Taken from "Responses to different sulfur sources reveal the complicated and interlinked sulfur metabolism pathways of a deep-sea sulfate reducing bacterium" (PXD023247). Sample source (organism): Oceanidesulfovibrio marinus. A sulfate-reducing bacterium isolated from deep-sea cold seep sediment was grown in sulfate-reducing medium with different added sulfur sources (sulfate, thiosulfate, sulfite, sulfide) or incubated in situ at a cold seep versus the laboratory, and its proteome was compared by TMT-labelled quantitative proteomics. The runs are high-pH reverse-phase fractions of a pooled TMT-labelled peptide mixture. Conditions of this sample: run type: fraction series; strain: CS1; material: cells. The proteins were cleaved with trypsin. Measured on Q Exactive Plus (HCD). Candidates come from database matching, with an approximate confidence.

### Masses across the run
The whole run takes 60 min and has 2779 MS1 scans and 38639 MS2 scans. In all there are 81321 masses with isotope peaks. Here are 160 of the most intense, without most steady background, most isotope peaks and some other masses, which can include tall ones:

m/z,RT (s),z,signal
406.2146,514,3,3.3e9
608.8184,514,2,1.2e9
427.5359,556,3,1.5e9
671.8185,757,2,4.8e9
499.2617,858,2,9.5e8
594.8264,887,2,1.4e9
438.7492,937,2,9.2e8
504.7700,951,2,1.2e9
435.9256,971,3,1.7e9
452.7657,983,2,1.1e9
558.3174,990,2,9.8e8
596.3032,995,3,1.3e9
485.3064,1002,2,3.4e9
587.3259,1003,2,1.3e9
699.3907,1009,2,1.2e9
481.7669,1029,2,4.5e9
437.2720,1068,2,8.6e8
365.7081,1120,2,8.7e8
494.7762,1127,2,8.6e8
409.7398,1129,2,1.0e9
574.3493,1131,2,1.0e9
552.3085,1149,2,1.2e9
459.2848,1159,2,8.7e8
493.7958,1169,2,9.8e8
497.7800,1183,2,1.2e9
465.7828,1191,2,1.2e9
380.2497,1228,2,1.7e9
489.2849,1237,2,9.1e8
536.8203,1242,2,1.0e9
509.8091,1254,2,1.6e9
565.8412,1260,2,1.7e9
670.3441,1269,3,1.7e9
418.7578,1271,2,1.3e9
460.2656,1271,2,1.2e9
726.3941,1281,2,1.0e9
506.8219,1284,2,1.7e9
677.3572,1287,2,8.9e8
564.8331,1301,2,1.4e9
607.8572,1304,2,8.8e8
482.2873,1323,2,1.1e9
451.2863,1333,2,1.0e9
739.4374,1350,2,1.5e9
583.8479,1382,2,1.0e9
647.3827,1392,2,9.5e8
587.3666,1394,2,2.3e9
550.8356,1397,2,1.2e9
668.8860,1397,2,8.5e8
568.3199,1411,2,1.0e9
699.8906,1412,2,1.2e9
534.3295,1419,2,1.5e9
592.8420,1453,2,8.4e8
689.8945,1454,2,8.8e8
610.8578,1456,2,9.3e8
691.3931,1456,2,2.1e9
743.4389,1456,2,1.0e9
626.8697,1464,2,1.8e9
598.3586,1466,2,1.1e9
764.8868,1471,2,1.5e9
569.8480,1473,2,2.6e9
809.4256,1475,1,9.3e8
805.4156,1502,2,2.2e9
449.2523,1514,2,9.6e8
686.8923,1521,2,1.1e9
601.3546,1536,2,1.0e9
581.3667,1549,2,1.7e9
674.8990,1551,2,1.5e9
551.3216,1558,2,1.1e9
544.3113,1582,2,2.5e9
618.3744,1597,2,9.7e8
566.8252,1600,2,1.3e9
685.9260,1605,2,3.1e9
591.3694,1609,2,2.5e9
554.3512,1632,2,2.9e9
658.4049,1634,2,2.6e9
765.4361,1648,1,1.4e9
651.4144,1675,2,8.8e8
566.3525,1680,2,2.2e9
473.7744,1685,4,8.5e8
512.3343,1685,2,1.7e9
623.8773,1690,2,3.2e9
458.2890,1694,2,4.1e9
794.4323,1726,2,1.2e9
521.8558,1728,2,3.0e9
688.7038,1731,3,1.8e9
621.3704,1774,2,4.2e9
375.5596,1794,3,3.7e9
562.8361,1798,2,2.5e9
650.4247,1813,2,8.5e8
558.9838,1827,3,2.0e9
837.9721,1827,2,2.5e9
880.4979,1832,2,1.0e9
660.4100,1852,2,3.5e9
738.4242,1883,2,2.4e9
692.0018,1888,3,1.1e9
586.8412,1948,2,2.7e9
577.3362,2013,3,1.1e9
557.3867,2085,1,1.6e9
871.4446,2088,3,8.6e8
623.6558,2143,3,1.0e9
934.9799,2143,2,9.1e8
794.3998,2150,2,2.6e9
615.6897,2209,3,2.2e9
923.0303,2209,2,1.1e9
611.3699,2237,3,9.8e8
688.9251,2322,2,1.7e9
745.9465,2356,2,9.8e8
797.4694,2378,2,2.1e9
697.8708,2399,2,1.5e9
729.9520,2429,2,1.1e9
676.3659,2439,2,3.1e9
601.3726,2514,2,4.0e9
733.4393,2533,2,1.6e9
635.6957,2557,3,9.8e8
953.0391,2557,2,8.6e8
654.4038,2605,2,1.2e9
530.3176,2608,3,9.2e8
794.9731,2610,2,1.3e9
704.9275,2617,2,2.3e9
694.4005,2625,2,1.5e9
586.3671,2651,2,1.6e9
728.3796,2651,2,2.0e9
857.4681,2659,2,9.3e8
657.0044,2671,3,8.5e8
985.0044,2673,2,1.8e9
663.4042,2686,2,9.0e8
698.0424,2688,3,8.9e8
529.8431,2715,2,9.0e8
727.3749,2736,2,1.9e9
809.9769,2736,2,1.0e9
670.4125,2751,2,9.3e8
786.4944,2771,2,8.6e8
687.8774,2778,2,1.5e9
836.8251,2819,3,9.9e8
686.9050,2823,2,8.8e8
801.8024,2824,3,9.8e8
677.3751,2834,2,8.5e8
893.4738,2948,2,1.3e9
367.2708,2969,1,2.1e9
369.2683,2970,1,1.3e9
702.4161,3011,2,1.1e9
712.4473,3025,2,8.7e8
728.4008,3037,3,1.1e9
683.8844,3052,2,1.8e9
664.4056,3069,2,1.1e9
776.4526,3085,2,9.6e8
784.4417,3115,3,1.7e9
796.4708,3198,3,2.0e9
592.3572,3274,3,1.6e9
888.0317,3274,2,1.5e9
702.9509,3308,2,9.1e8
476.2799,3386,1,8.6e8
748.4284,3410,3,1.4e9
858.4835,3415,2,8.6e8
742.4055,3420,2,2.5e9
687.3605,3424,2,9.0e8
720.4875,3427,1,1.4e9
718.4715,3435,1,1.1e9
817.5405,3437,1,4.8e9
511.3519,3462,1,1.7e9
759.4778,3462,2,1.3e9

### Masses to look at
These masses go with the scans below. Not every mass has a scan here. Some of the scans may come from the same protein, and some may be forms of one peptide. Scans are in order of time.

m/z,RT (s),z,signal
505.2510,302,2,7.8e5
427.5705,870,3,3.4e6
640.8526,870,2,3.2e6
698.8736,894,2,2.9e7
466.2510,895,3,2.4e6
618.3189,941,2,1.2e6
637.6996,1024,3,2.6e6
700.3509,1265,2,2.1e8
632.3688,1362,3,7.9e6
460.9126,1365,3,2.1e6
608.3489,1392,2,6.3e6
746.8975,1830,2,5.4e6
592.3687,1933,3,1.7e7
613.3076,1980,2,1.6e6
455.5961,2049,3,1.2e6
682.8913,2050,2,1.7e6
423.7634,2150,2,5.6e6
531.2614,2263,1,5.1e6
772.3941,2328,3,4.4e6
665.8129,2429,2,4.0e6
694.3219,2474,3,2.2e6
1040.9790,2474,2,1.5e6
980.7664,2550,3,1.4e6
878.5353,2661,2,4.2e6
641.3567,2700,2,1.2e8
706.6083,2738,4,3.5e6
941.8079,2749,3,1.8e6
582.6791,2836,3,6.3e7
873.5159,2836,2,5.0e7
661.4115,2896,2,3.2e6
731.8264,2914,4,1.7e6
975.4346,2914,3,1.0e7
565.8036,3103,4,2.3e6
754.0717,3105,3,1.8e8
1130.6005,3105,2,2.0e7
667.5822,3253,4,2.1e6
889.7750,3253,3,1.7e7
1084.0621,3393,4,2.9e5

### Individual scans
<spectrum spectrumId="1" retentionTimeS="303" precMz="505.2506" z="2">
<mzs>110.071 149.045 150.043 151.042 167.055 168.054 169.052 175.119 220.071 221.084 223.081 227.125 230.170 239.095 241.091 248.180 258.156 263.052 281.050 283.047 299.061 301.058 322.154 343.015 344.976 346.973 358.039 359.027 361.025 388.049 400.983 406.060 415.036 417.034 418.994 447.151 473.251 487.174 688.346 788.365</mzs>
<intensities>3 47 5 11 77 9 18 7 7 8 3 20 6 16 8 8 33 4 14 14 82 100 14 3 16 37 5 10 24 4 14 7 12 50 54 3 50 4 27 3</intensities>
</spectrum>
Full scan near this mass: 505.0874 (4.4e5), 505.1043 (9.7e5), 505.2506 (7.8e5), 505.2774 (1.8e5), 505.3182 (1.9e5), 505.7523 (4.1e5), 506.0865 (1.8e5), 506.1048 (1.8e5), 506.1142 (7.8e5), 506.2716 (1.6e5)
Interpretation: unidentified

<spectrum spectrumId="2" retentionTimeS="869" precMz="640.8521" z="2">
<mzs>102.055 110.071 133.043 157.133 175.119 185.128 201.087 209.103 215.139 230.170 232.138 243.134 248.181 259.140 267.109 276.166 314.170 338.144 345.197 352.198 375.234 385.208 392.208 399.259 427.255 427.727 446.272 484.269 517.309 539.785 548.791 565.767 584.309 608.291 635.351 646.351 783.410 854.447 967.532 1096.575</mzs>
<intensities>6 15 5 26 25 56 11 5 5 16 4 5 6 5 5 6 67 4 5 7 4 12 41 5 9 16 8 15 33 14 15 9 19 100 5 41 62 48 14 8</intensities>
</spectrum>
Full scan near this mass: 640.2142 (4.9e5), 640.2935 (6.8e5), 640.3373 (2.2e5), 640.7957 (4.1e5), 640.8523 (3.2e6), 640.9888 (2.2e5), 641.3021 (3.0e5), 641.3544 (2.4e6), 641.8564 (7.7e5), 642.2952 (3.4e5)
Interpretation: LAELAHEAAVTR (0.99)
Source protein: diguanylate cyclase (DQK91_18585, A0A6P1ZFY3)
Fragment matches: b3 at 314.17, y7 at 783.41, b2 at 185.13, y8 at 854.45, y6 at 646.35, y7^2+ at 392.21, y5 at 517.31, a2 at 157.13, y1 at 175.12, y11^2+ at 584.31, y8^2+ at 427.73, y10^2+ at 548.79, y9^2+ at 484.27, H immonium at 110.07, y10-H2O^2+ at 539.79, y9 at 967.53, int(AELA) at 385.21, int(AE) at 201.09, b4 at 427.26, y4 at 446.27, y10 at 1096.58, y2 at 276.17, E immonium at 102.06, int(EL) at 243.13, y2-NH3 at 259.14, int(AH) at 209.10, b6 at 635.35, a4 at 399.26, int(HE) at 267.11, int(EL-CO) at 215.14, y3 at 375.23, int(AHE) at 338.14

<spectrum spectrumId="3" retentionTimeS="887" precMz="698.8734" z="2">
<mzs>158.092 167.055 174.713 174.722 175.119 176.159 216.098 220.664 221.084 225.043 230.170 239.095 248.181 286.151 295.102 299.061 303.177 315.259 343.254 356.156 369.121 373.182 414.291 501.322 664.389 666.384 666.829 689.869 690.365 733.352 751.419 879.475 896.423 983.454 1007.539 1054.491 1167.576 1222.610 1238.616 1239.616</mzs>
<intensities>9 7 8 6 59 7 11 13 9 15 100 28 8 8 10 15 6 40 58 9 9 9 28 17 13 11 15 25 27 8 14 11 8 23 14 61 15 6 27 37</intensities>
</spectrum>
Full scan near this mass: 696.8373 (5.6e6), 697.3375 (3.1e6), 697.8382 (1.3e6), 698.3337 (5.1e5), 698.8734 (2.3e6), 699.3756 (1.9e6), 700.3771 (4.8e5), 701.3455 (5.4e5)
Interpretation: [+229.1629]-IASYSQQSQR (0.99)
Source protein: Flavin-dependent thymidylate synthase (thyX, A0A6P1ZKV8)
Fragment matches: cleaved tag at 230.17, y9 at 1054.49, y1 at 175.12, b1 at 343.25, a1 at 315.26, b2 at 414.29, prec-NH3^2+ at 690.37, prec-H2O^2+ at 689.87, y8 at 983.45, b3 at 501.32, b7 at 1007.54, b5 at 751.42, b4 at 664.39, int(SQ) at 216.10, b6 at 879.48, y1-NH3 at 158.09, y3-NH3 at 373.18, y7 at 896.42, y2-NH3 at 286.15, y6 at 733.35, y2 at 303.18

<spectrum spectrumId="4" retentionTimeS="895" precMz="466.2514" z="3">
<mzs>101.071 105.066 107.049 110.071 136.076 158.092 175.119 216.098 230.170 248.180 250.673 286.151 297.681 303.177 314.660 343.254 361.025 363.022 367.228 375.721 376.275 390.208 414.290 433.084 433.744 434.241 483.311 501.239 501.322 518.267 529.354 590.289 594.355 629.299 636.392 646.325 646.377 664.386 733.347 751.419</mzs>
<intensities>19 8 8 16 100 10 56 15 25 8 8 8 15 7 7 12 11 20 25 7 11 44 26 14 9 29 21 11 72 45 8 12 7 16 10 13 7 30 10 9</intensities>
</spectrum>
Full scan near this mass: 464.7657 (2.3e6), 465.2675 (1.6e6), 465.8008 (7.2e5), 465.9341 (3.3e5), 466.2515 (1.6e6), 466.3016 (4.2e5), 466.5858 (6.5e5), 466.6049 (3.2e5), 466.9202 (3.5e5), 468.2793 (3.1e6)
The same neutral mass as scan 3, in a different charge state and at about the same time. Recurring here: scan 3's b1, b2, b3, b4, b5, y1 and y2.
Interpretation: [+229.1629]-IASYSQQSQR (0.99)
Source protein: Flavin-dependent thymidylate synthase (thyX, A0A6P1ZKV8)
Fragment matches: Y immonium at 136.08, b3 at 501.32, y1 at 175.12, y4 at 518.27, y3 at 390.21, b4 at 664.39, b2 at 414.29, cleaved tag at 230.17, b3-H2O at 483.31, Q immonium at 101.07, y5-NH3 at 629.30, int(SQ) at 216.10, y5 at 646.33, b1 at 343.25, y4-NH3 at 501.24, y1-NH3 at 158.09, a4 at 636.39, b5 at 751.42, y2-NH3 at 286.15, y2 at 303.18, b4-H2O at 646.38, y5-H2O^2+ at 314.66

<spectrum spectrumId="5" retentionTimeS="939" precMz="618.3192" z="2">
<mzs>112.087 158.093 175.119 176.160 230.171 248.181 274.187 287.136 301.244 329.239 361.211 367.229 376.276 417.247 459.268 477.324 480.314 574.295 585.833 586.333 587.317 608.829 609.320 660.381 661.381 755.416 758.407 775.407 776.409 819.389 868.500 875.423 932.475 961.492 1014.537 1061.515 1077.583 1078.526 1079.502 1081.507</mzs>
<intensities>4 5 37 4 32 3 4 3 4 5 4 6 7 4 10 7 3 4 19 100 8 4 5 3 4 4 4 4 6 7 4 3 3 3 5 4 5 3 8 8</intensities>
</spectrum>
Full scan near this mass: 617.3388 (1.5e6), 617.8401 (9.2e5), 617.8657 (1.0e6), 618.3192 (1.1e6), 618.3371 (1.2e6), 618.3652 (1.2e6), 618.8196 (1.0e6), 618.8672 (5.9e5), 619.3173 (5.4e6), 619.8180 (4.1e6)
Interpretation: [+229.1629]-MSQNELER (0.95)
Source protein: Nif11 family protein (DQK91_00435, A0A6P1ZKV3)
Fragment matches: y1 at 175.12, cleaved tag at 230.17, b5 at 819.39, y1-NH3 at 158.09, y3 at 417.25, b7 at 1061.52, R-NH3 immonium at 112.09, b1 at 361.21, y7 at 875.42, b6 at 932.48, y2-NH3 at 287.14
Probable co-eluting peptide: [+229.1629]-TTLDDGQVR/2 at m/z 617.34, with y2 at 274.19, y4 at 459.27, y5 at 574.30, b4 at 660.38, b5 at 775.41

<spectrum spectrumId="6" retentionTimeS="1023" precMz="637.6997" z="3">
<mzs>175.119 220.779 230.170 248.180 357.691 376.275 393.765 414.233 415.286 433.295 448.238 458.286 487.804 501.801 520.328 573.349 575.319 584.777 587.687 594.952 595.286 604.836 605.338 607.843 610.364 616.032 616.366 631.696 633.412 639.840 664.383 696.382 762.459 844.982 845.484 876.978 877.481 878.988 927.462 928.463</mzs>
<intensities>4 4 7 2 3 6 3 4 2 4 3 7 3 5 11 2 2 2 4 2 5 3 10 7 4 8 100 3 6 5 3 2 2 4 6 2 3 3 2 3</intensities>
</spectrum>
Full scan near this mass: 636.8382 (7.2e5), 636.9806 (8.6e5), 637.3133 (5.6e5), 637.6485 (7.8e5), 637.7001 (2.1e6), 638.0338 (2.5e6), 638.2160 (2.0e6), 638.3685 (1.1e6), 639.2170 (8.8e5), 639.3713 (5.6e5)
Interpretation: [+229.1629]-K[+229.1629]QAESM[+15.9949]ELSGK[+229.1629] (0.99)
Source protein: Glycine--tRNA ligase beta subunit (glyS, A0A6M4X901)
Fragment matches: prec-CH4SO^3+ at 616.37, y3 at 520.33, cleaved tag at 230.17, b4^2+ at 458.29, y4 at 633.41, y1 at 376.28, b7^2+ at 639.84, b5^2+ at 501.80, y2 at 433.30, prec-H2O^3+ at 631.70, b3^2+ at 393.77, y5 at 762.46, y2-H2O at 415.29, b6^2+ at 575.32, b8^2+ at 696.38

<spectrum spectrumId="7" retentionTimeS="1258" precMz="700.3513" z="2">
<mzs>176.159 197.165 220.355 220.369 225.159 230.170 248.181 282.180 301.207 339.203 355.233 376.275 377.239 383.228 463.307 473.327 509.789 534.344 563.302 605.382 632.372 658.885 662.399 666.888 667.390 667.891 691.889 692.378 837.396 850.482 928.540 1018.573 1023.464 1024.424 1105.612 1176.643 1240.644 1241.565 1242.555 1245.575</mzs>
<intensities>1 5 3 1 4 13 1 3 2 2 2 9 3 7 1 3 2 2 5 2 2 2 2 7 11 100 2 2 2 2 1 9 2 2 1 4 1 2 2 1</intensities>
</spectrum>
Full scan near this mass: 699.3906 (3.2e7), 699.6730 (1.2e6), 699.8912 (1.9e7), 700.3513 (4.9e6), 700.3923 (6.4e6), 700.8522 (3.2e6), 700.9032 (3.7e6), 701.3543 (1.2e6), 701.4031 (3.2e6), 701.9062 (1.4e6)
Interpretation: [+229.1629]-FADC[+57.0215]GEDK[+229.1629] (0.90)
Source protein: Heterodisulfide reductase subunit E (DQK91_00245, A0A6P1ZPE2)
Fragment matches: cleaved tag at 230.17, y1 at 376.28, b3 at 563.30, b1 at 377.24, y5 at 837.40, b7 at 1024.42, y7 at 1023.46

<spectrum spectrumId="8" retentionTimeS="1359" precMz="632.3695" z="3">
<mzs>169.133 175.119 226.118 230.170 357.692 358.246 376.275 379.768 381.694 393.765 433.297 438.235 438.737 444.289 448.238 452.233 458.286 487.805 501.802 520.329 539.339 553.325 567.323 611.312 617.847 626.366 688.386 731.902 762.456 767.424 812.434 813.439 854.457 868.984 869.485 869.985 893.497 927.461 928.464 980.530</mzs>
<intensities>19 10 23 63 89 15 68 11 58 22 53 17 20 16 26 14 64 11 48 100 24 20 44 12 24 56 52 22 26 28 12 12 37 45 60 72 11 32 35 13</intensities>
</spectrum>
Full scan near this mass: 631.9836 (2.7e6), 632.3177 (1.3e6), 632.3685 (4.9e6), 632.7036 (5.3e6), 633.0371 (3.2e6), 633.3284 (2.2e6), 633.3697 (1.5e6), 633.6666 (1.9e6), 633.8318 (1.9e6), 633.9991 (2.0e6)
Relative to scan 6, this peptide measures about 15.99 Da lighter. Recurring here: scan 6's b3^2+, b4^2+, b5^2+, y1, y2, y3 and y5. Moved by the same mass, divided by the ion's charge: scan 6's b6^2+ to 567.32, b8^2+ to 688.39.
Interpretation: [+229.1629]-K[+229.1629]QAESMELSGK[+229.1629] (0.99)
Source protein: Glycine--tRNA ligase beta subunit (glyS, A0A6M4X901)
Fragment matches: y3 at 520.33, y1 at 376.28, b4^2+ at 458.29, cleaved tag at 230.17, prec-H2O^3+ at 626.37, y2 at 433.30, b8^2+ at 688.39, b5^2+ at 501.80, b6^2+ at 567.32, y5 at 762.46, b9^2+ at 731.90, b3^2+ at 393.77, y6-NH3^2+ at 438.74, b2^2+ at 358.25, y7 at 980.53, y6 at 893.50

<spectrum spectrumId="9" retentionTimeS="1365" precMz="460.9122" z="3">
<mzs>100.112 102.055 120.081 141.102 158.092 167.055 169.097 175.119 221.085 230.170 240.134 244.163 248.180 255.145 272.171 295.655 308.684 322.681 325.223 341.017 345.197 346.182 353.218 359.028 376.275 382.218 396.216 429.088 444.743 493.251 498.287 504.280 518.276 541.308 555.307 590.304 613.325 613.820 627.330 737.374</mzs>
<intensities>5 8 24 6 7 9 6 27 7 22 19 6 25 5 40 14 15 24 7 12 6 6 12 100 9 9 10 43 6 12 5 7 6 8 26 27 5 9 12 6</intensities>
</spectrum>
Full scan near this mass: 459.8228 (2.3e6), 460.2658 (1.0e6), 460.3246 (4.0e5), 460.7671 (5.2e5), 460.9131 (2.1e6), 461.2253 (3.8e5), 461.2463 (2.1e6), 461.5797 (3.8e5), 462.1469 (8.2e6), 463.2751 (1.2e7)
Interpretation: [+229.1629]-REEFPFNGR (0.99)
Source protein: CRISPR-associated endonuclease Cas1 (cas1c, A0ABX6NJ86)
Fragment matches: y1 at 175.12, y5 at 590.30, F immonium at 120.08, b3^2+ at 322.68, cleaved tag at 230.17, y5^2+ at 295.66, b3-NH3 at 627.33, y4 at 493.25, b4^2+ at 396.22, E immonium at 102.06, y1-NH3 at 158.09, y6 at 737.37, y3 at 346.18, b6^2+ at 518.28, b5^2+ at 444.74, b2-NH3 at 498.29

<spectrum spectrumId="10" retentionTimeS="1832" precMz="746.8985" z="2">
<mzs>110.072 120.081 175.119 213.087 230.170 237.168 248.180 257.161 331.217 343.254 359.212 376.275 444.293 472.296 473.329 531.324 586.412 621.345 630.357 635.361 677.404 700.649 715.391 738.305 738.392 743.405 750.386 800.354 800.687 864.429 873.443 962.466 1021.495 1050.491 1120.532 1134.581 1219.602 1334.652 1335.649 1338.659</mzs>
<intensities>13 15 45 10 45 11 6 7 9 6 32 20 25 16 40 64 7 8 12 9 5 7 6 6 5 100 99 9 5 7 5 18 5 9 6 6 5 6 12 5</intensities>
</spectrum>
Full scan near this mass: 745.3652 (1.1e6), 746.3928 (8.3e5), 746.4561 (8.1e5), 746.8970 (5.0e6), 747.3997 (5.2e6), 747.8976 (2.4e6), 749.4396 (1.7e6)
Interpretation: [+229.1629]-ELYDPDSAVVR (0.99)
Source protein: Flagellar M-ring protein (fliF, A0A6P1ZE88)
Fragment matches: y7 at 743.41, b4 at 750.39, y5 at 531.32, y1 at 175.12, cleaved tag at 230.17, b1 at 359.21, y4 at 444.29, b6 at 962.47, b2 at 472.30, int(DP) at 213.09, a1 at 331.22, b3 at 635.36, y2-NH3 at 257.16, y10 at 1134.58, b8 at 1120.53, y9 at 1021.50, b9 at 1219.60

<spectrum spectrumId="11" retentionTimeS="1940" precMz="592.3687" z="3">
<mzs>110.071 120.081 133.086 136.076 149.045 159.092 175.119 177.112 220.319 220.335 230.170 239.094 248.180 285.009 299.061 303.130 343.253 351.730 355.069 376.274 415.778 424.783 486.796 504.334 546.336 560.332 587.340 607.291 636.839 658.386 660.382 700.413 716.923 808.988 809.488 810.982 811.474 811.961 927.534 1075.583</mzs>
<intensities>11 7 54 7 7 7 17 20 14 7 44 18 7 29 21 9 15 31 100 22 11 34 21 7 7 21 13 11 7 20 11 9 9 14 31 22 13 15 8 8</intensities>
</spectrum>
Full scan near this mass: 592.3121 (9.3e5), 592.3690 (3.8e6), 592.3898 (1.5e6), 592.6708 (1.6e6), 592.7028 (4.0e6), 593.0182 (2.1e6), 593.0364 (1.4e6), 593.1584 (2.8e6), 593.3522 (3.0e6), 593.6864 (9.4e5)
Interpretation: [+229.1629]-LLAGEVDK[+229.1629]DK[+229.1629] (0.90)
Source protein: Flavin-dependent thymidylate synthase (thyX, A0A6P1ZKV8)
Fragment matches: cleaved tag at 230.17, y3^2+ at 424.78, y1 at 376.27, b1 at 343.25, y3-H2O^2+ at 415.78, y8^2+ at 660.38, y9^2+ at 716.92, b9^2+ at 700.41, b7 at 927.53

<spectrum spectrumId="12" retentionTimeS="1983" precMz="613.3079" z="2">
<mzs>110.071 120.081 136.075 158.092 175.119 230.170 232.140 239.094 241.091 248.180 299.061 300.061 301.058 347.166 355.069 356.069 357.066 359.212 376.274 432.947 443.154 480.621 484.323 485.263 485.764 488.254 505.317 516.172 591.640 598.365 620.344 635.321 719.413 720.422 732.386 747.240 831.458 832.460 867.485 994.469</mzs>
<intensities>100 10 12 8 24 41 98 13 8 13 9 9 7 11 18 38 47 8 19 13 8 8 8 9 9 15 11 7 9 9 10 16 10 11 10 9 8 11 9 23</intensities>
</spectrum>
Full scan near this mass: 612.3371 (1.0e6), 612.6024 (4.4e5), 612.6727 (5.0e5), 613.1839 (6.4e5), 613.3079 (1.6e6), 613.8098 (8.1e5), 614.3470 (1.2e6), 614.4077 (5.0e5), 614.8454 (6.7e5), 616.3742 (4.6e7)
Interpretation: [+229.1629]-EEFPFN[+0.9840]GR (0.99)
Source protein: CRISPR-associated endonuclease Cas1 (cas1c, A0ABX6NJ86)
Fragment matches: y2 at 232.14, cleaved tag at 230.17, y1 at 175.12, b6 at 994.47, b3 at 635.32, b2 at 488.25, y3 at 347.17, F immonium at 120.08, b1 at 359.21, y1-NH3 at 158.09

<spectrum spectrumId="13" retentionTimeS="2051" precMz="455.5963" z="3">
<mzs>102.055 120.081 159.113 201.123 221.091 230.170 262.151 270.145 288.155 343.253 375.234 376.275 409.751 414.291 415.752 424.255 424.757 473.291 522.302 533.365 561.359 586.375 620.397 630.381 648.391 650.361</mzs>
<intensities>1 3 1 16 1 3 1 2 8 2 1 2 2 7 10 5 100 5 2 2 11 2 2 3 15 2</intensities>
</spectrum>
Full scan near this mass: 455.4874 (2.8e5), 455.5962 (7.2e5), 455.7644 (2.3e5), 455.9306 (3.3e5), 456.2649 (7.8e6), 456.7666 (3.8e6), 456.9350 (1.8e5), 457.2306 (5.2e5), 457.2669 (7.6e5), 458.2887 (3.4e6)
Interpretation: DK[+229.1629]LEQFLSR (0.90)
Source protein: OmpA family protein (E8L03_02165, A0ABX6NB38)
Fragment matches: b2 at 473.29, F immonium at 120.08, cleaved tag at 230.17, y5 at 650.36, b3 at 586.38, y4 at 522.30, y3 at 375.23, E immonium at 102.06, y2 at 262.15

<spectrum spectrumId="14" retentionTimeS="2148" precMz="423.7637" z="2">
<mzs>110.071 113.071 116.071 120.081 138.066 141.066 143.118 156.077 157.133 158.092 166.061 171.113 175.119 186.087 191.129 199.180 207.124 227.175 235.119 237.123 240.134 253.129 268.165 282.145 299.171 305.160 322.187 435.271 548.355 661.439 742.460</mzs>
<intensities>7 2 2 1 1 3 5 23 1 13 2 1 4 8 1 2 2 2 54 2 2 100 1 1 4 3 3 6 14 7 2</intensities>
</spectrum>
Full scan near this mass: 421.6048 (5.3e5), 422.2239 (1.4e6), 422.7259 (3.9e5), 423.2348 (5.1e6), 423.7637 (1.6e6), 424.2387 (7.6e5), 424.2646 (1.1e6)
Interpretation: NAILIFR (0.99)
Source protein: ACT domain-containing protein (DQK91_07130, A0A6P1ZK42)
Fragment matches: y4 at 548.36, a2 at 158.09, b2 at 186.09, y5 at 661.44, y3 at 435.27, y1 at 175.12, b3 at 299.17, y2-NH3 at 305.16, y2 at 322.19, b3-NH3 at 282.15, F immonium at 120.08

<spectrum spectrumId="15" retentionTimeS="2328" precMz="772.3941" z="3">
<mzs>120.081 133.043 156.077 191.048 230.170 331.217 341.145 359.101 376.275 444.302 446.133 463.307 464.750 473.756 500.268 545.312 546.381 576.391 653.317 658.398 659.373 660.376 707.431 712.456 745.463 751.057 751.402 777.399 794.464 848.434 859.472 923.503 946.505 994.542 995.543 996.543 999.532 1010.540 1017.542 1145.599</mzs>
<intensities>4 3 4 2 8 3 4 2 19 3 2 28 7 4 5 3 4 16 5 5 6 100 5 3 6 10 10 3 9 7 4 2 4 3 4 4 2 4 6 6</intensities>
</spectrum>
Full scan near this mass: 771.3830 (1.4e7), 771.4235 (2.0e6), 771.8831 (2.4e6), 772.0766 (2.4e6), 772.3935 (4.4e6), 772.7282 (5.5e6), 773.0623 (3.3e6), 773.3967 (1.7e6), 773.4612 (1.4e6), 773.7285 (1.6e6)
Interpretation: [+229.1629]-LSDLSNSAQC[+57.0215]SESMLSK[+229.1629] (0.99)
Source protein: Helix-turn-helix domain-containing protein (E8L03_19975, A0ABX6NMY3)
Fragment matches: y2 at 463.31, y1 at 376.28, y3 at 576.39, y5 at 794.46, cleaved tag at 230.17, b8 at 1017.54, b9 at 1145.60, y4 at 707.43, b4 at 658.40, b7 at 946.51, y7 at 1010.54, b6 at 859.47, C(cam) immonium at 133.04, b3 at 545.31, y6 at 923.50, b8-H2O at 999.53

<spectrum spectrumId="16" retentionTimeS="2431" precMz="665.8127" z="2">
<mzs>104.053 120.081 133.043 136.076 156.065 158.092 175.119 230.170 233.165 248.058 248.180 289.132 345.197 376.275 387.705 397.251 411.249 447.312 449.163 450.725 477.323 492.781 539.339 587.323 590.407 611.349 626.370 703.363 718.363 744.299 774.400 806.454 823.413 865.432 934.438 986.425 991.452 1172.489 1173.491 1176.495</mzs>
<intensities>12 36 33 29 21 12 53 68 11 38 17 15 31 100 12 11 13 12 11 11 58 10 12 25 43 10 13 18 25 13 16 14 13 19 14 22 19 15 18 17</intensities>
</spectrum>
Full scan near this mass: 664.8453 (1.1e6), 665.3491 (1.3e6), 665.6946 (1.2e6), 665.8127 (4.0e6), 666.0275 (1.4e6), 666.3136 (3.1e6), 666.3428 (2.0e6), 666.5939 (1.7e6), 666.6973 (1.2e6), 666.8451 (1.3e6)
Interpretation: [+229.1629]-DIEMFC[+57.0215]MR (0.99)
Source protein: diguanylate cyclase (DQK91_18585, A0A6P1ZFY3)
Fragment matches: cleaved tag at 230.17, y1 at 175.12, F immonium at 120.08, C(cam) immonium at 133.04, b1 at 345.20, b4 at 718.36, b3 at 587.32, y7 at 986.43, b5 at 865.43, y2-NH3 at 289.13, y5 at 744.30, M immonium at 104.05, y1-NH3 at 158.09, y3-NH3 at 449.16

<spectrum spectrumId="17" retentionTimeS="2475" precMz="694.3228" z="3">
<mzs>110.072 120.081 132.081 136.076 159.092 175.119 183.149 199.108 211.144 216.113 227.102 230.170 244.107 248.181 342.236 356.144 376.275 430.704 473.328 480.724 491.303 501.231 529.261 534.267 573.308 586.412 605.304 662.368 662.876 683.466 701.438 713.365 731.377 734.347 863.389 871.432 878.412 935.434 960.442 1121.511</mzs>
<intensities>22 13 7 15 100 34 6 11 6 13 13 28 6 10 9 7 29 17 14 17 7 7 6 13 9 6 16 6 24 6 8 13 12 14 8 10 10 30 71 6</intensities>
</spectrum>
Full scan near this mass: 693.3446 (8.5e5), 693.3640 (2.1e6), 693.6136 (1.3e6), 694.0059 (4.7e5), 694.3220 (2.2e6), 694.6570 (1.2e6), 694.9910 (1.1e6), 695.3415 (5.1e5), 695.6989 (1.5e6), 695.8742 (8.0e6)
Interpretation: [+229.1629]-LDDGTM[+15.9949]GWPEEAPFDR (0.99)
Source protein: Protein-L-isoaspartate O-methyltransferase (pcm, A0ABX6NDH7)
Fragment matches: W immonium at 159.09, y8 at 960.44, y1 at 175.12, b7 at 935.43, cleaved tag at 230.17, y8^2+ at 480.72, y5 at 605.30, y6 at 734.35, int(PE) at 227.10, int(GW-CO) at 216.11, y4 at 534.27, b5-H2O at 713.37, F immonium at 120.08, b5 at 731.38, int(PE-CO) at 199.11, b6 at 878.41, b7-CH4SO at 871.43, b3 at 573.31, y7 at 863.39, int(PEE) at 356.14, int(GW) at 244.11, b8 at 1121.51

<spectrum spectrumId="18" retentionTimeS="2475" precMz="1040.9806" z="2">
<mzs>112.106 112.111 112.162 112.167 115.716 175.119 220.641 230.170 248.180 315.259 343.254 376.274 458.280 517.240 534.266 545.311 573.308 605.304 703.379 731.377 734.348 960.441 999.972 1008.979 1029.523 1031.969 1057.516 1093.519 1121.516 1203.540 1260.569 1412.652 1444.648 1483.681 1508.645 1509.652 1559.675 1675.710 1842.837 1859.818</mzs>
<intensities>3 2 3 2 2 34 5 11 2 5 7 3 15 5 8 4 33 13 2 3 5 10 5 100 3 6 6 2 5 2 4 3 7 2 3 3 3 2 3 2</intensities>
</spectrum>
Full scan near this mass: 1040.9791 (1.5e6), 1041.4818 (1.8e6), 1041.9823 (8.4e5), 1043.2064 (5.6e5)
Same neutral mass as scan 17, in a different charge state and at about the same time. Shared peaks include that scan's b3, b5, b8, y1, y4, y5, y6 and y8.
Interpretation: [+229.1629]-LDDGTM[+15.9949]GWPEEAPFDR (0.99)
Source protein: Protein-L-isoaspartate O-methyltransferase (pcm, A0ABX6NDH7)
Fragment matches: prec-CH4SO^2+ at 1008.98, y1 at 175.12, b3 at 573.31, b2 at 458.28, y5 at 605.30, cleaved tag at 230.17, y8 at 960.44, y4 at 534.27, b1 at 343.25, y13-CH4SO at 1444.65, b8-CH4SO at 1057.52, prec-H2O^2+ at 1031.97, b8 at 1121.52, y4-NH3 at 517.24, y6 at 734.35, a1 at 315.26, a3 at 545.31, y13 isotope at 1509.65, b5 at 731.38, y14-CH4SO at 1559.68, y13 at 1508.65, b15-CH4SO at 1842.84, b11-CH4SO at 1412.65, a8 at 1093.52, y10 at 1203.54, a5 at 703.38, b12-CH4SO at 1483.68

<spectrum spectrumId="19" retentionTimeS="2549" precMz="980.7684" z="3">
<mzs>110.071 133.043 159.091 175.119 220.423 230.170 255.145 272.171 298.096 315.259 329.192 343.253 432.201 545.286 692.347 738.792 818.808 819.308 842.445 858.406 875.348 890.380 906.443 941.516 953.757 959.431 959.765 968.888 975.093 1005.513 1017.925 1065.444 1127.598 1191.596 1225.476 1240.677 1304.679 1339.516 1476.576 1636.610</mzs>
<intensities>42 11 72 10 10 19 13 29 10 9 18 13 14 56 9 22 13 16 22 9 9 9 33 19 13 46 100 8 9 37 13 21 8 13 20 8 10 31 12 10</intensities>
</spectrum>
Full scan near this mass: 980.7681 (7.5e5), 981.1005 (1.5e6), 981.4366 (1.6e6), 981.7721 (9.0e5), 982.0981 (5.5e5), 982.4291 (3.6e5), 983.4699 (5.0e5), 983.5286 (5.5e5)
Interpretation: [+229.1629]-LM[+15.9949]SDVDVWLC[+57.0215]HNC[+57.0215]GTC[+57.0215]SDLC[+57.0215]PR (0.99)
Source protein: Heterodisulfide reductase subunit E (DQK91_00245, A0A6P1ZPE2)
Fragment matches: prec-CH4SO^3+ isotope at 959.77, W immonium at 159.09, y4 at 545.29, prec-CH4SO^3+ at 959.43, H immonium at 110.07, b7 at 1005.51, b6 at 906.44, y11 at 1339.52, y2 at 272.17, y12^2+ at 738.79, b6-CH4SO at 842.45, y9 at 1065.44, y10 at 1225.48, b7-CH4SO at 941.52, cleaved tag at 230.17, y13^2+ isotope at 819.31, y3 at 432.20, b1 at 343.25, y2-NH3 at 255.15, y13^2+ at 818.81, b8 at 1191.60, y16^2+ at 1017.93, y12 at 1476.58, C(cam) immonium at 133.04, y13 at 1636.61, b9 at 1304.68, y1 at 175.12, int(C[+57.0215]H) at 298.10, prec-NH3^3+ at 975.09, a1 at 315.26, b4 at 692.35, b12^2+ at 858.41, y14^2+ at 875.35, b9-CH4SO at 1240.68, b8-CH4SO at 1127.60

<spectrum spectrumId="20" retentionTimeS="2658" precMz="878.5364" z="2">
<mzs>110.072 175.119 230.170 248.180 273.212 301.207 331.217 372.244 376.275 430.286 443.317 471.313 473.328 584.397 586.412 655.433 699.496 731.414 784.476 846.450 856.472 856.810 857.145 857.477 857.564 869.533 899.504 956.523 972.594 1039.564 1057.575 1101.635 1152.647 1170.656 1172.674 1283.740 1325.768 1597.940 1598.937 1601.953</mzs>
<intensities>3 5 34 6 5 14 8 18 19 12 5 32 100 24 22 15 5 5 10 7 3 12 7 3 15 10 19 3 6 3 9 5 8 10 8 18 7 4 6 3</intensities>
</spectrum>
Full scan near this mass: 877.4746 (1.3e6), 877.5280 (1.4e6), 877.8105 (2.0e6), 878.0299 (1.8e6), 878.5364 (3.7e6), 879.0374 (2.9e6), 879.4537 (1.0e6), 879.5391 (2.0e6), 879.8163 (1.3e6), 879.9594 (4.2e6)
Interpretation: [+229.1629]-AAVLAEDGTILPK[+229.1629] (0.99)
Source protein: HAMP domain-containing protein (DQK91_13425, A0A6P1ZG45)
Fragment matches: y2 at 473.33, cleaved tag at 230.17, b3 at 471.31, b4 at 584.40, y3 at 586.41, y1 at 376.28, b7 at 899.50, b2 at 372.24, b11 at 1283.74, b5 at 655.43, y6 at 857.56, b1 at 301.21, b10 at 1170.66, prec-H2O^2+ at 869.53, b6 at 784.48, b9 at 1057.58, y9 at 1172.67, b10-H2O at 1152.65, y7 at 972.59, y8 at 1101.64, a3 at 443.32, a1 at 273.21, y4 at 699.50, b8 at 956.52, b9-H2O at 1039.56

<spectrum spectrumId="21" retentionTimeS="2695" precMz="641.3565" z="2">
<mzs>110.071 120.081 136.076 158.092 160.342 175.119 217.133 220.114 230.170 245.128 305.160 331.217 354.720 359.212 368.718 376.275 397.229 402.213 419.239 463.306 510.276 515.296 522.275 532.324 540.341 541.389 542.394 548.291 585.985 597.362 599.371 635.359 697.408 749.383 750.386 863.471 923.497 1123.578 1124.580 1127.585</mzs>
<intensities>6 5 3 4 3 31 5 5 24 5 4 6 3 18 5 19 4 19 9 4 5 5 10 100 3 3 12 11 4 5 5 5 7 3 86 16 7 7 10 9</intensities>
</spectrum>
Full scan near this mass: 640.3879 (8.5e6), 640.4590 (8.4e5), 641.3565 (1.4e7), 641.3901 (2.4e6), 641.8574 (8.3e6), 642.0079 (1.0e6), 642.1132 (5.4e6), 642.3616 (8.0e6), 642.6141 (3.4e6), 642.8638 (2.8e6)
Interpretation: [+229.1629]-EYIDLPFR (0.99)
Source protein: diguanylate cyclase (DQK91_18585, A0A6P1ZFY3)
Fragment matches: y4 at 532.32, b4 at 750.39, y1 at 175.12, cleaved tag at 230.17, y3-NH3 at 402.21, b1 at 359.21, b5 at 863.47, b2 at 522.28, y3 at 419.24, y7 at 923.50, a1 at 331.22, F immonium at 120.08, b3 at 635.36, int(PF) at 245.13, y4-NH3 at 515.30, int(PF-CO) at 217.13, y1-NH3 at 158.09, y2-NH3 at 305.16, Y immonium at 136.08

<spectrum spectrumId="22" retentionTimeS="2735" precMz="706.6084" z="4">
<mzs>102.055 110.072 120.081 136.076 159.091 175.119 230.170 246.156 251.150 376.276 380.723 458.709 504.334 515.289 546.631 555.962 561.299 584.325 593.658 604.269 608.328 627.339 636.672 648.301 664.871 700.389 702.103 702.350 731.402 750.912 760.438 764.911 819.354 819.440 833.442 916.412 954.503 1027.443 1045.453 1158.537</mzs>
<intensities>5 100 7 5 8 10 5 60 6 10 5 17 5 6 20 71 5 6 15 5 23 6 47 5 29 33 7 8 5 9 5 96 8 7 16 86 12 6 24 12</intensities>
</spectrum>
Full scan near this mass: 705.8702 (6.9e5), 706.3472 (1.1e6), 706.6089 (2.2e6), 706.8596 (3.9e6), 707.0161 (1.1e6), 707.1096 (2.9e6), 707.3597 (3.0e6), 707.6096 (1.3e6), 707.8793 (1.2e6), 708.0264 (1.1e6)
Interpretation: [+229.1629]-RIEALC[+57.0215]GWLAEHLEPSQENDAR (0.99)
Source protein: Glycine--tRNA ligase beta subunit (glyS, A0A6M4X901)
Fragment matches: H immonium at 110.07, b11^2+ at 764.91, y8 at 916.41, b12^3+ at 555.96, y2 at 246.16, b14^3+ at 636.67, b10^2+ at 700.39, b9^2+ at 664.87, y9 at 1045.45, b8^2+ at 608.33, y8^2+ at 458.71, b12^2+ at 833.44, b13^3+ at 593.66, b14^2+ at 954.50, y10 at 1158.54, y1 at 175.12, prec-NH3^4+ at 702.35, y7 at 819.35, W immonium at 159.09, prec-H2O^4+ at 702.10, int(HL) at 251.15, b7^2+ at 515.29, y9-H2O at 1027.44, E immonium at 102.06, cleaved tag at 230.17, y5 at 604.27, y11^2+ at 648.30

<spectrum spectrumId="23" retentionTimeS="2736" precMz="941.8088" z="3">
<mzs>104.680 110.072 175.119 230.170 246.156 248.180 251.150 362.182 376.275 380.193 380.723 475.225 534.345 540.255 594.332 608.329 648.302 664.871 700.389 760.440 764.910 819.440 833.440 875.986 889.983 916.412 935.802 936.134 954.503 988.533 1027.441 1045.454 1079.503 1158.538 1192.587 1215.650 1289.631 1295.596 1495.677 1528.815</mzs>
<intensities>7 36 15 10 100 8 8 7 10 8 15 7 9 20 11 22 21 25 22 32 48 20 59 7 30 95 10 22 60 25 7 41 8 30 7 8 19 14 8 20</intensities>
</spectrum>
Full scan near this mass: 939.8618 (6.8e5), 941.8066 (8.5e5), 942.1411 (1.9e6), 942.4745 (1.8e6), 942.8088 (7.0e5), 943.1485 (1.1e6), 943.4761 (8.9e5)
The same neutral mass as scan 22, in a different charge state and at about the same time. The peaks in common include scan 22's b12^2+, b14^2+, y1, y2, y8, y9, y10 and y11^2+.
Interpretation: [+229.1629]-RIEALC[+57.0215]GWLAEHLEPSQENDAR (0.90)
Source protein: Glycine--tRNA ligase beta subunit (glyS, A0A6M4X901)
Fragment matches: y2 at 246.16, y8 at 916.41, b14^2+ at 954.50, b12^2+ at 833.44, b11^2+ at 764.91, y9 at 1045.45, H immonium at 110.07, y10 at 1158.54, b13^2+ at 889.98, b9^2+ at 664.87, b8^2+ at 608.33, prec-NH3^3+ at 936.13, b10^2+ at 700.39, y11^2+ at 648.30, b11 at 1528.82, b20^2+ at 1289.63, y1 at 175.12, y11 at 1295.60, prec-H2O^3+ at 935.80, cleaved tag at 230.17, int(EHL) at 380.19, y13 at 1495.68, int(HL) at 251.15, b8 at 1215.65, y4 at 475.23, y9-H2O at 1027.44, int(EHL-H2O) at 362.18

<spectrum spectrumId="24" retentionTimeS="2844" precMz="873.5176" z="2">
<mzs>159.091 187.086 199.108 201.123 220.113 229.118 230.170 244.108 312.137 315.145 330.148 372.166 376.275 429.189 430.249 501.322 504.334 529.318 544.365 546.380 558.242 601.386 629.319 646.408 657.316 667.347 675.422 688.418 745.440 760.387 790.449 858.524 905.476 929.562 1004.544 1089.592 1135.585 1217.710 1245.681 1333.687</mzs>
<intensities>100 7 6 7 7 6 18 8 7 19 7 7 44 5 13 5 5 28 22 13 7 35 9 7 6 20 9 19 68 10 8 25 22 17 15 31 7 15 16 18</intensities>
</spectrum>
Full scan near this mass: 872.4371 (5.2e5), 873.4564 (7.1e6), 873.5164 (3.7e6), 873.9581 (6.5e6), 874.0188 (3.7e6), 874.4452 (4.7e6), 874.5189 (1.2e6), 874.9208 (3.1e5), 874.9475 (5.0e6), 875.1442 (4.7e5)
Interpretation: [+229.1629]-EAVPVIFDAAGAK[+229.1629] (0.90)
Source protein: Flavin-dependent thymidylate synthase (thyX, A0A6P1ZKV8)
Fragment matches: y1 at 376.28, b3 at 529.32, cleaved tag at 230.17, y10 at 1217.71, b2 at 430.25, y5 at 646.41, y3 at 504.33, a3 at 501.32

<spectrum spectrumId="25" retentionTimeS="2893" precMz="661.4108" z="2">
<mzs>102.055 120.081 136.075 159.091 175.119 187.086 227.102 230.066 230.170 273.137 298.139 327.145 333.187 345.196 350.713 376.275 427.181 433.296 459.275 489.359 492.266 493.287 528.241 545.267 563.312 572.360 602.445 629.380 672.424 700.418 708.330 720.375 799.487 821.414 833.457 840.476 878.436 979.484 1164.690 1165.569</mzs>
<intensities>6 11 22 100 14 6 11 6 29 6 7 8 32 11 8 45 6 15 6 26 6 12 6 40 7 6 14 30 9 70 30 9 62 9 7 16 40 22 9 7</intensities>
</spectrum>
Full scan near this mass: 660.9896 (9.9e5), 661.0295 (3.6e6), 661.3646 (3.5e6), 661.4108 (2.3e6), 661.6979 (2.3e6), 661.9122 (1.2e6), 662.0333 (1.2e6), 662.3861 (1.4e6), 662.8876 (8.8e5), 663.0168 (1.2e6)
Interpretation: [+229.1629]-DFVELIK[+229.1629] (0.99)
Source protein: HAMP domain-containing protein (DQK91_13425, A0A6P1ZG45)
Fragment matches: y1 at 376.28, cleaved tag at 230.17, y2 at 489.36, y3 at 602.45, b1 at 345.20, F immonium at 120.08, b4 at 720.38, b5 at 833.46, b2 at 492.27, E immonium at 102.06

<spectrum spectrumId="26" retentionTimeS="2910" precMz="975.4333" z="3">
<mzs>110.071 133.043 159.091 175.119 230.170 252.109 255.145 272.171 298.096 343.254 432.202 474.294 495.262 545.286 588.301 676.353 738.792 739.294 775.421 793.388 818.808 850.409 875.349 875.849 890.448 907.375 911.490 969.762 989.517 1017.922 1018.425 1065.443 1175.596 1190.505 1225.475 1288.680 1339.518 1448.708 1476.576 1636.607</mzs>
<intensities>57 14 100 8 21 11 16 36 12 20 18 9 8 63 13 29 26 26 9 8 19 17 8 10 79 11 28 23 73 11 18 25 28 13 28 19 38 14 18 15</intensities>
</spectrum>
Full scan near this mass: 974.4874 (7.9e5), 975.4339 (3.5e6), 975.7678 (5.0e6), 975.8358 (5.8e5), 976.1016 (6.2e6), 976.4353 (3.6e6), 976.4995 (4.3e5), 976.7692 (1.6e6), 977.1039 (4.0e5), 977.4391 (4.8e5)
Against scan 19, this peptide measures about 16.01 Da lighter. Shared peaks include that scan's y10, y11, y12, y12^2+, y13, y13^2+, y14^2+ and y16^2+. Moved by the same mass: that scan's b4 to 676.35, b6 to 890.45, b7 to 989.52, b8 to 1175.60, b9 to 1288.68.
Interpretation: [+229.1629]-LMSDVDVWLC[+57.0215]HNC[+57.0215]GTC[+57.0215]SDLC[+57.0215]PR (0.99)
Source protein: Heterodisulfide reductase subunit E (DQK91_00245, A0A6P1ZPE2)
Fragment matches: W immonium at 159.09, b6 at 890.45, b7 at 989.52, y4 at 545.29, H immonium at 110.07, y11 at 1339.52, y2 at 272.17, b4 at 676.35, y10 at 1225.48, b8 at 1175.60, y12^2+ isotope at 739.29, y12^2+ at 738.79, y9 at 1065.44, prec-NH3^3+ at 969.76, cleaved tag at 230.17, b1 at 343.25, y13^2+ at 818.81, b9 at 1288.68, y3 at 432.20, y12 at 1476.58, y16^2+ isotope at 1018.43, b12^2+ at 850.41, y2-NH3 at 255.15, y13 at 1636.61, C(cam) immonium at 133.04, b10 at 1448.71, b18^2+ at 1190.51, int(C[+57.0215]H) at 298.10, y7 at 907.38, int(HN) at 252.11, y16^2+ at 1017.92, y14^2+ isotope at 875.85, b2 at 474.29, b5 at 775.42, b11^2+ at 793.39, y1 at 175.12, y14^2+ at 875.35

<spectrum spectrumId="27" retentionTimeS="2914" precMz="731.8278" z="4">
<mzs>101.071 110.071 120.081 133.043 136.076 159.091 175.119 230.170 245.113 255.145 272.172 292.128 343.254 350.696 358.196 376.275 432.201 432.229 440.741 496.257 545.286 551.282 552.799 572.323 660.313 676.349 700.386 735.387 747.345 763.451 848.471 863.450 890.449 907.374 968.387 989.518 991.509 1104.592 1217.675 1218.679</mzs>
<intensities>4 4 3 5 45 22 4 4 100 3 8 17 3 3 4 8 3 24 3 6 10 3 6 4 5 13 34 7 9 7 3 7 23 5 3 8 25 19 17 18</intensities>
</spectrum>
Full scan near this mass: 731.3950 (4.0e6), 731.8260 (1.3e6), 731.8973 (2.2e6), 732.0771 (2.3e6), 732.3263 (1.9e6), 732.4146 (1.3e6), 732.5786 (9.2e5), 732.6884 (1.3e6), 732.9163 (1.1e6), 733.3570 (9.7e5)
The same neutral mass as scan 26, at another charge and at about the same time. The peaks in common include that scan's b4, b6, b7, y1, y2, y3, y4 and y7.
Interpretation: [+229.1629]-LMSDVDVWLC[+57.0215]HNC[+57.0215]GTC[+57.0215]SDLC[+57.0215]PR (0.99)
Source protein: Heterodisulfide reductase subunit E (DQK91_00245, A0A6P1ZPE2)
Fragment matches: b6 at 890.45, W immonium at 159.09, b4 at 676.35, y4 at 545.29, y6 at 747.35, b7 at 989.52, y2 at 272.17, C(cam) immonium at 133.04, y5 at 660.31, y7 at 907.37, cleaved tag at 230.17, H immonium at 110.07, y1 at 175.12, y15^2+ at 968.39, b1 at 343.25, y3 at 432.20, y2-NH3 at 255.15

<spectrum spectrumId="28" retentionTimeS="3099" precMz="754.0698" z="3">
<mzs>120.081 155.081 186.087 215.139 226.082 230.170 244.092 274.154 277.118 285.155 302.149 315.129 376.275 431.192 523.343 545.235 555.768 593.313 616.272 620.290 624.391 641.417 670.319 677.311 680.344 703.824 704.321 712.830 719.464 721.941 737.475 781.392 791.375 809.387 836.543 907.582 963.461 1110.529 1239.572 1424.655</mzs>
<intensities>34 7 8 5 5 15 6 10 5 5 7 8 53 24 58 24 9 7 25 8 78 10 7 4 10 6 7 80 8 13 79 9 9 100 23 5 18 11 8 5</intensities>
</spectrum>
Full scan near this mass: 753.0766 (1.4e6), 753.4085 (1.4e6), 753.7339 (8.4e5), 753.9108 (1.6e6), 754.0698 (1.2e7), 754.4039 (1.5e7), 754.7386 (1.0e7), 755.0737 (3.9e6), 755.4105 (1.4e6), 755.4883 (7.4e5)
Interpretation: [+229.1629]-EFSSEPGFENAVLTFK[+229.1629] (0.99)
Source protein: Glycine--tRNA ligase beta subunit (glyS, A0A6M4X901)
Fragment matches: b5 at 809.39, y4 at 737.48, y3 at 624.39, y2 at 523.34, y1 at 376.28, F immonium at 120.08, int(PGFENA) at 616.27, int(PGFEN) at 545.24, int(EPGF) at 431.19, y5 at 836.54, b7 at 963.46, cleaved tag at 230.17, b8 at 1110.53, b4 at 680.34, a5 at 781.39, b5-H2O at 791.38, int(ENA) at 315.13, y4-H2O at 719.46, b9 at 1239.57, int(NA) at 186.09, int(PG) at 155.08, int(PGF) at 302.15, b3 at 593.31, int(EN) at 244.09, int(FE) at 277.12, int(EN-H2O) at 226.08, int(NAV) at 285.16, y6 at 907.58, b11 at 1424.66, int(LT) at 215.14

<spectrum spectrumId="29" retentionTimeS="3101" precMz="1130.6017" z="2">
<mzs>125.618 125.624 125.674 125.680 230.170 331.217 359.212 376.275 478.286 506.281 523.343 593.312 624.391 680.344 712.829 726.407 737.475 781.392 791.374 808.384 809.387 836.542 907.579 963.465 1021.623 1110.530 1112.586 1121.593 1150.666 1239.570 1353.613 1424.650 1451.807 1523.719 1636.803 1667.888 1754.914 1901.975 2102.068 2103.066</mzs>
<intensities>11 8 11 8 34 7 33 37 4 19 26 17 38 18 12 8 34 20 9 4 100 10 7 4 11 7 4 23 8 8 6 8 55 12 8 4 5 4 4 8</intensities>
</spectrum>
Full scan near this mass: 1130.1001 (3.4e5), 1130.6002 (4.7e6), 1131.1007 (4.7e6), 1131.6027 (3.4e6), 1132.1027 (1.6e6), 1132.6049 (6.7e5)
The same neutral mass as scan 28, at another charge and at about the same time. Recurring here: that scan's b9, b11, y1, y2, y3, y4, y5 and y6.
Interpretation: [+229.1629]-EFSSEPGFENAVLTFK[+229.1629] (0.99)
Source protein: Glycine--tRNA ligase beta subunit (glyS, A0A6M4X901)
Fragment matches: b5 at 809.39, y11 at 1451.81, y3 at 624.39, y1 at 376.28, cleaved tag at 230.17, y4 at 737.48, b1 at 359.21, y2 at 523.34, prec-H2O^2+ at 1121.59, a5 at 781.39, b2 at 506.28, b4 at 680.34, b3 at 593.31, b12 at 1523.72, y7 at 1021.62, y5 at 836.54, b5-H2O at 791.37, b11 at 1424.65, b13 at 1636.80, y11^2+ at 726.41, b9 at 1239.57, y8 at 1150.67, a1 at 331.22, y6 at 907.58, b8 at 1110.53, b10 at 1353.61, y14 at 1754.91, a2 at 478.29, y15 at 1901.98, y13 at 1667.89, b7 at 963.47

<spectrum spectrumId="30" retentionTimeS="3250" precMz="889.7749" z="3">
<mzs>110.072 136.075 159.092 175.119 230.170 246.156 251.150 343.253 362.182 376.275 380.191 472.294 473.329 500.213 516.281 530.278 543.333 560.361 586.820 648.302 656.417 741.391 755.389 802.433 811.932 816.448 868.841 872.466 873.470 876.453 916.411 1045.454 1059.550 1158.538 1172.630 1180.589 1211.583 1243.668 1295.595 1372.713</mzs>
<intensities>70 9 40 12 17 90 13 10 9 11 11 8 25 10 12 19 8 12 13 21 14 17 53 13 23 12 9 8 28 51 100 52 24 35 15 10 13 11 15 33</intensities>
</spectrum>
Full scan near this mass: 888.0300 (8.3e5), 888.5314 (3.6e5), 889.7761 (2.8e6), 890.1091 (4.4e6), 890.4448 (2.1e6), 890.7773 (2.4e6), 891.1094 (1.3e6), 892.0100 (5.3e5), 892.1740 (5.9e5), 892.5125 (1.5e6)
Relative to scan 22, this peptide measures about 156.10 Da lighter. The peaks in common include that scan's y1, y2, y8, y9, y10 and y11^2+. Moved by the same mass, divided by the ion's charge: scan 22's b12^2+ to 755.39 (b11^2+ here), b14^2+ to 876.45 (b13^2+ here).
Interpretation: [+229.1629]-IEALC[+57.0215]GWLAEHLEPSQENDAR (0.99)
Source protein: Glycine--tRNA ligase beta subunit (glyS, A0A6M4X901)
Fragment matches: y8 at 916.41, y2 at 246.16, H immonium at 110.07, b11^2+ at 755.39, y9 at 1045.45, b13^2+ at 876.45, W immonium at 159.09, y10 at 1158.54, b10 at 1372.71, b6 at 873.47, b7 at 1059.55, b12^2+ at 811.93, y11^2+ at 648.30, cleaved tag at 230.17, y11 at 1295.60, b8 at 1172.63, b4 at 656.42, b19^2+ at 1211.58, int(HL) at 251.15, y1 at 175.12, b5 at 816.45, int(EHL) at 380.19, b9 at 1243.67, b1 at 343.25, int(EHL-H2O) at 362.18, b2 at 472.29, b3 at 543.33

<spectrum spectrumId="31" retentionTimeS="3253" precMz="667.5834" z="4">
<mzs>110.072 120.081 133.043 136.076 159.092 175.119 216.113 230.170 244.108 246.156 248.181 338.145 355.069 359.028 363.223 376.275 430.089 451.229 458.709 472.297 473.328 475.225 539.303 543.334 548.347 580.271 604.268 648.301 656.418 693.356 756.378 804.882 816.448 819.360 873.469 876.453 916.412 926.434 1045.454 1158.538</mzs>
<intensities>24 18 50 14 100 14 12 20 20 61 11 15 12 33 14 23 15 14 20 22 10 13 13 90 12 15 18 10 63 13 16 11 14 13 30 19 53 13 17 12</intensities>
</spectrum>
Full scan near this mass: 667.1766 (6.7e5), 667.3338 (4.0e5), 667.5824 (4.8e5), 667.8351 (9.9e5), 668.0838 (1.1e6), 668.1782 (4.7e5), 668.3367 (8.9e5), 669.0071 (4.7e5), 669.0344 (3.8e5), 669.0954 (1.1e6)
The same neutral mass as scan 30, in a different charge state and at about the same time. Recurring here: that scan's b6, b13^2+, y1, y2, y8, y9, y10 and y11^2+.
Interpretation: [+229.1629]-IEALC[+57.0215]GWLAEHLEPSQENDAR (0.99)
Source protein: Glycine--tRNA ligase beta subunit (glyS, A0A6M4X901)
Fragment matches: W immonium at 159.09, b3 at 543.33, b4 at 656.42, y2 at 246.16, y8 at 916.41, C(cam) immonium at 133.04, b6 at 873.47, H immonium at 110.07, b2 at 472.30, cleaved tag at 230.17, y8^2+ at 458.71, int(GW) at 244.11, b13^2+ at 876.45, y5 at 604.27, y9 at 1045.45, int(AEH) at 338.15, y1 at 175.12, b5 at 816.45, int(LAEH) at 451.23, y4 at 475.23, y16^2+ at 926.43, y7 at 819.36, y10 at 1158.54, int(GW-CO) at 216.11, y14^2+ at 804.88, y11^2+ at 648.30

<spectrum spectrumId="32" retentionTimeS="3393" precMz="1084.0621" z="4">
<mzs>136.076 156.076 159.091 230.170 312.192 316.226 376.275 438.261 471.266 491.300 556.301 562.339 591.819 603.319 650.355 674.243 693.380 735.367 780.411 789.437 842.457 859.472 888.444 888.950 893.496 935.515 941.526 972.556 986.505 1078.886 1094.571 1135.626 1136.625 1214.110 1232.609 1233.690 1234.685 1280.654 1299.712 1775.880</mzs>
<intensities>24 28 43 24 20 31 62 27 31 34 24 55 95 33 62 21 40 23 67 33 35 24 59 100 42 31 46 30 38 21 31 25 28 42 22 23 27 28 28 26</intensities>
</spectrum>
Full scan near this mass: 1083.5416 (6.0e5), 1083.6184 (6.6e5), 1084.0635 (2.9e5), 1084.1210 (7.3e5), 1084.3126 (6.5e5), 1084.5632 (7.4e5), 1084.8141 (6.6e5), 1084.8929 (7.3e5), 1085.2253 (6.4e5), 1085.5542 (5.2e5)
Interpretation: [+229.1629]-QGENAIVSTAVGEQYLPAGPDSP[+15.9949]LPEATC[+57.0215]GAILSMADK[+229.1629] picked at isotope +1 (0.15); [+229.1629]-QGENAIVSTAVGEQYLPAGPDSPLP[+15.9949]EATC[+57.0215]GAILSMADK[+229.1629] picked at isotope +1 (0.15); [+229.1629]-QGENAIVSTAVGEQYLPAGP[+15.9949]DSPLPEATC[+57.0215]GAILSMADK[+229.1629] picked at isotope +1 (0.15); [+229.1629]-QGENAIVSTAVGEQYLP[+15.9949]AGPDSPLPEATC[+57.0215]GAILSMADK[+229.1629] picked at isotope +1 (0.15)
The site of the modification is ambiguous.
Source protein: Glycine--tRNA ligase beta subunit (glyS, A0A6M4X901), if the peptide is right
Fragment matches, taking the likeliest candidate: y5 at 780.41, y1 at 376.28, y3 at 562.34, b7 at 941.53, y6 at 893.50, y4 at 693.38, b6 at 842.46, y2 at 491.30, b11 at 1299.71, Y immonium at 136.08, cleaved tag at 230.17

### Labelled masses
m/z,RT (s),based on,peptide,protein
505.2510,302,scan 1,unassigned,-
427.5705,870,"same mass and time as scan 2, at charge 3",LAELAHEAAVTR,diguanylate cyclase (A0A6P1ZFY3)
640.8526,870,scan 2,LAELAHEAAVTR,diguanylate cyclase (A0A6P1ZFY3)
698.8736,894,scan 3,[+229.1629]-IASYSQQSQR,thyX
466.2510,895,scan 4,[+229.1629]-IASYSQQSQR,thyX
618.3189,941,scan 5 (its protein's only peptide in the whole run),[+229.1629]-MSQNELER,Nif11 family protein (A0A6P1ZKV3) (rests on one peptide)
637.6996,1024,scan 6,[+229.1629]-K[+229.1629]QAESM[+15.9949]ELSGK[+229.1629],glyS
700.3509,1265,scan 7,[+229.1629]-FADC[+57.0215]GEDK[+229.1629],Heterodisulfide reductase subunit E (A0A6P1ZPE2)
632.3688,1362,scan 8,[+229.1629]-K[+229.1629]QAESMELSGK[+229.1629],glyS
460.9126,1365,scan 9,[+229.1629]-REEFPFNGR,cas1c
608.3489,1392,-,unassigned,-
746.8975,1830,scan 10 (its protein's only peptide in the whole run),[+229.1629]-ELYDPDSAVVR,fliF (rests on one peptide)
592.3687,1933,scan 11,[+229.1629]-LLAGEVDK[+229.1629]DK[+229.1629],thyX
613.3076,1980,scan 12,[+229.1629]-EEFPFN[+0.9840]GR,cas1c
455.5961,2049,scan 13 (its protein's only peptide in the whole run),DK[+229.1629]LEQFLSR,OmpA family protein (A0ABX6NB38) (rests on one peptide)
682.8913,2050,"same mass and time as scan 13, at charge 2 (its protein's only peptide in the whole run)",DK[+229.1629]LEQFLSR,OmpA family protein (A0ABX6NB38) (rests on one peptide)
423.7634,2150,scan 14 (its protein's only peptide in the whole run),NAILIFR,ACT domain-containing protein (A0A6P1ZK42) (rests on one peptide)
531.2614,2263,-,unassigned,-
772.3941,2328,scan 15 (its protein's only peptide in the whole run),[+229.1629]-LSDLSNSAQC[+57.0215]SESMLSK[+229.1629],Helix-turn-helix domain-containing protein (A0ABX6NMY3) (rests on one peptide)
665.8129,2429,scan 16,[+229.1629]-DIEMFC[+57.0215]MR,diguanylate cyclase (A0A6P1ZFY3)
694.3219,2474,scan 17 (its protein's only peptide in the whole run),[+229.1629]-LDDGTM[+15.9949]GWPEEAPFDR,pcm (rests on one peptide)
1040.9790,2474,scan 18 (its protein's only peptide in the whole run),[+229.1629]-LDDGTM[+15.9949]GWPEEAPFDR,pcm (rests on one peptide)
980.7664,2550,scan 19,[+229.1629]-LM[+15.9949]SDVDVWLC[+57.0215]HNC[+57.0215]GTC[+57.0215]SDLC[+57.0215]PR,Heterodisulfide reductase subunit E (A0A6P1ZPE2)
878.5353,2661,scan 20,[+229.1629]-AAVLAEDGTILPK[+229.1629],HAMP domain-containing protein (A0A6P1ZG45)
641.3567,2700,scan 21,[+229.1629]-EYIDLPFR,diguanylate cyclase (A0A6P1ZFY3)
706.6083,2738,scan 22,[+229.1629]-RIEALC[+57.0215]GWLAEHLEPSQENDAR,glyS
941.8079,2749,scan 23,[+229.1629]-RIEALC[+57.0215]GWLAEHLEPSQENDAR,glyS
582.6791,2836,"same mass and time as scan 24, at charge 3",[+229.1629]-EAVPVIFDAAGAK[+229.1629],thyX
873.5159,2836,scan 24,[+229.1629]-EAVPVIFDAAGAK[+229.1629],thyX
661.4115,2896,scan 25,[+229.1629]-DFVELIK[+229.1629],HAMP domain-containing protein (A0A6P1ZG45)
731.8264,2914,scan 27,[+229.1629]-LMSDVDVWLC[+57.0215]HNC[+57.0215]GTC[+57.0215]SDLC[+57.0215]PR,Heterodisulfide reductase subunit E (A0A6P1ZPE2)
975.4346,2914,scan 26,[+229.1629]-LMSDVDVWLC[+57.0215]HNC[+57.0215]GTC[+57.0215]SDLC[+57.0215]PR,Heterodisulfide reductase subunit E (A0A6P1ZPE2)
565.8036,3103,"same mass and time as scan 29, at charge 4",[+229.1629]-EFSSEPGFENAVLTFK[+229.1629],glyS
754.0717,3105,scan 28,[+229.1629]-EFSSEPGFENAVLTFK[+229.1629],glyS
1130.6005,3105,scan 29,[+229.1629]-EFSSEPGFENAVLTFK[+229.1629],glyS
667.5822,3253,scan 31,[+229.1629]-IEALC[+57.0215]GWLAEHLEPSQENDAR,glyS
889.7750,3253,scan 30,[+229.1629]-IEALC[+57.0215]GWLAEHLEPSQENDAR,glyS
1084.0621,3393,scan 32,[+229.1629]-QGENAIVSTAVGEQYLPAGPDSP[+15.9949]LPEATC[+57.0215]GAILSMADK[+229.1629] picked at isotope +1 (only a guess),"glyS, if the peptide is right"

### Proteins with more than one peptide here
- Scans 2, 16 and 21: 3 peptides of diguanylate cyclase (DQK91_18585, A0A6P1ZFY3). These scans cover residues 128-135, 214-225 and 267-274 of its 361 residues.
- Scans 3, 4, 11 and 24: 3 peptides of Flavin-dependent thymidylate synthase (thyX, A0A6P1ZKV8). These scans cover residues 41-50, 92-101 and 208-220 of its 242 residues.
- Scans 6, 8, 22, 23, 28, 29, 30 and 31: 4 peptides of Glycine--tRNA ligase beta subunit (glyS, A0A6M4X901). These scans cover residues 364-385, 570-585 and 593-603 of its 693 residues. Scan 32 may belong here too.
- Scans 7, 19, 26 and 27: 2 peptides of Heterodisulfide reductase subunit E (DQK91_00245, A0A6P1ZPE2). These scans cover residues 60-81 and 222-229 of its 392 residues.
- Scans 9 and 12: 2 peptides of CRISPR-associated endonuclease Cas1 (cas1c, A0ABX6NJ86). These scans cover residues 184-192 of its 342 residues.
- Scans 20 and 25: 2 peptides of HAMP domain-containing protein (DQK91_13425, A0A6P1ZG45). These scans cover residues 269-275 and 348-360 of its 439 residues.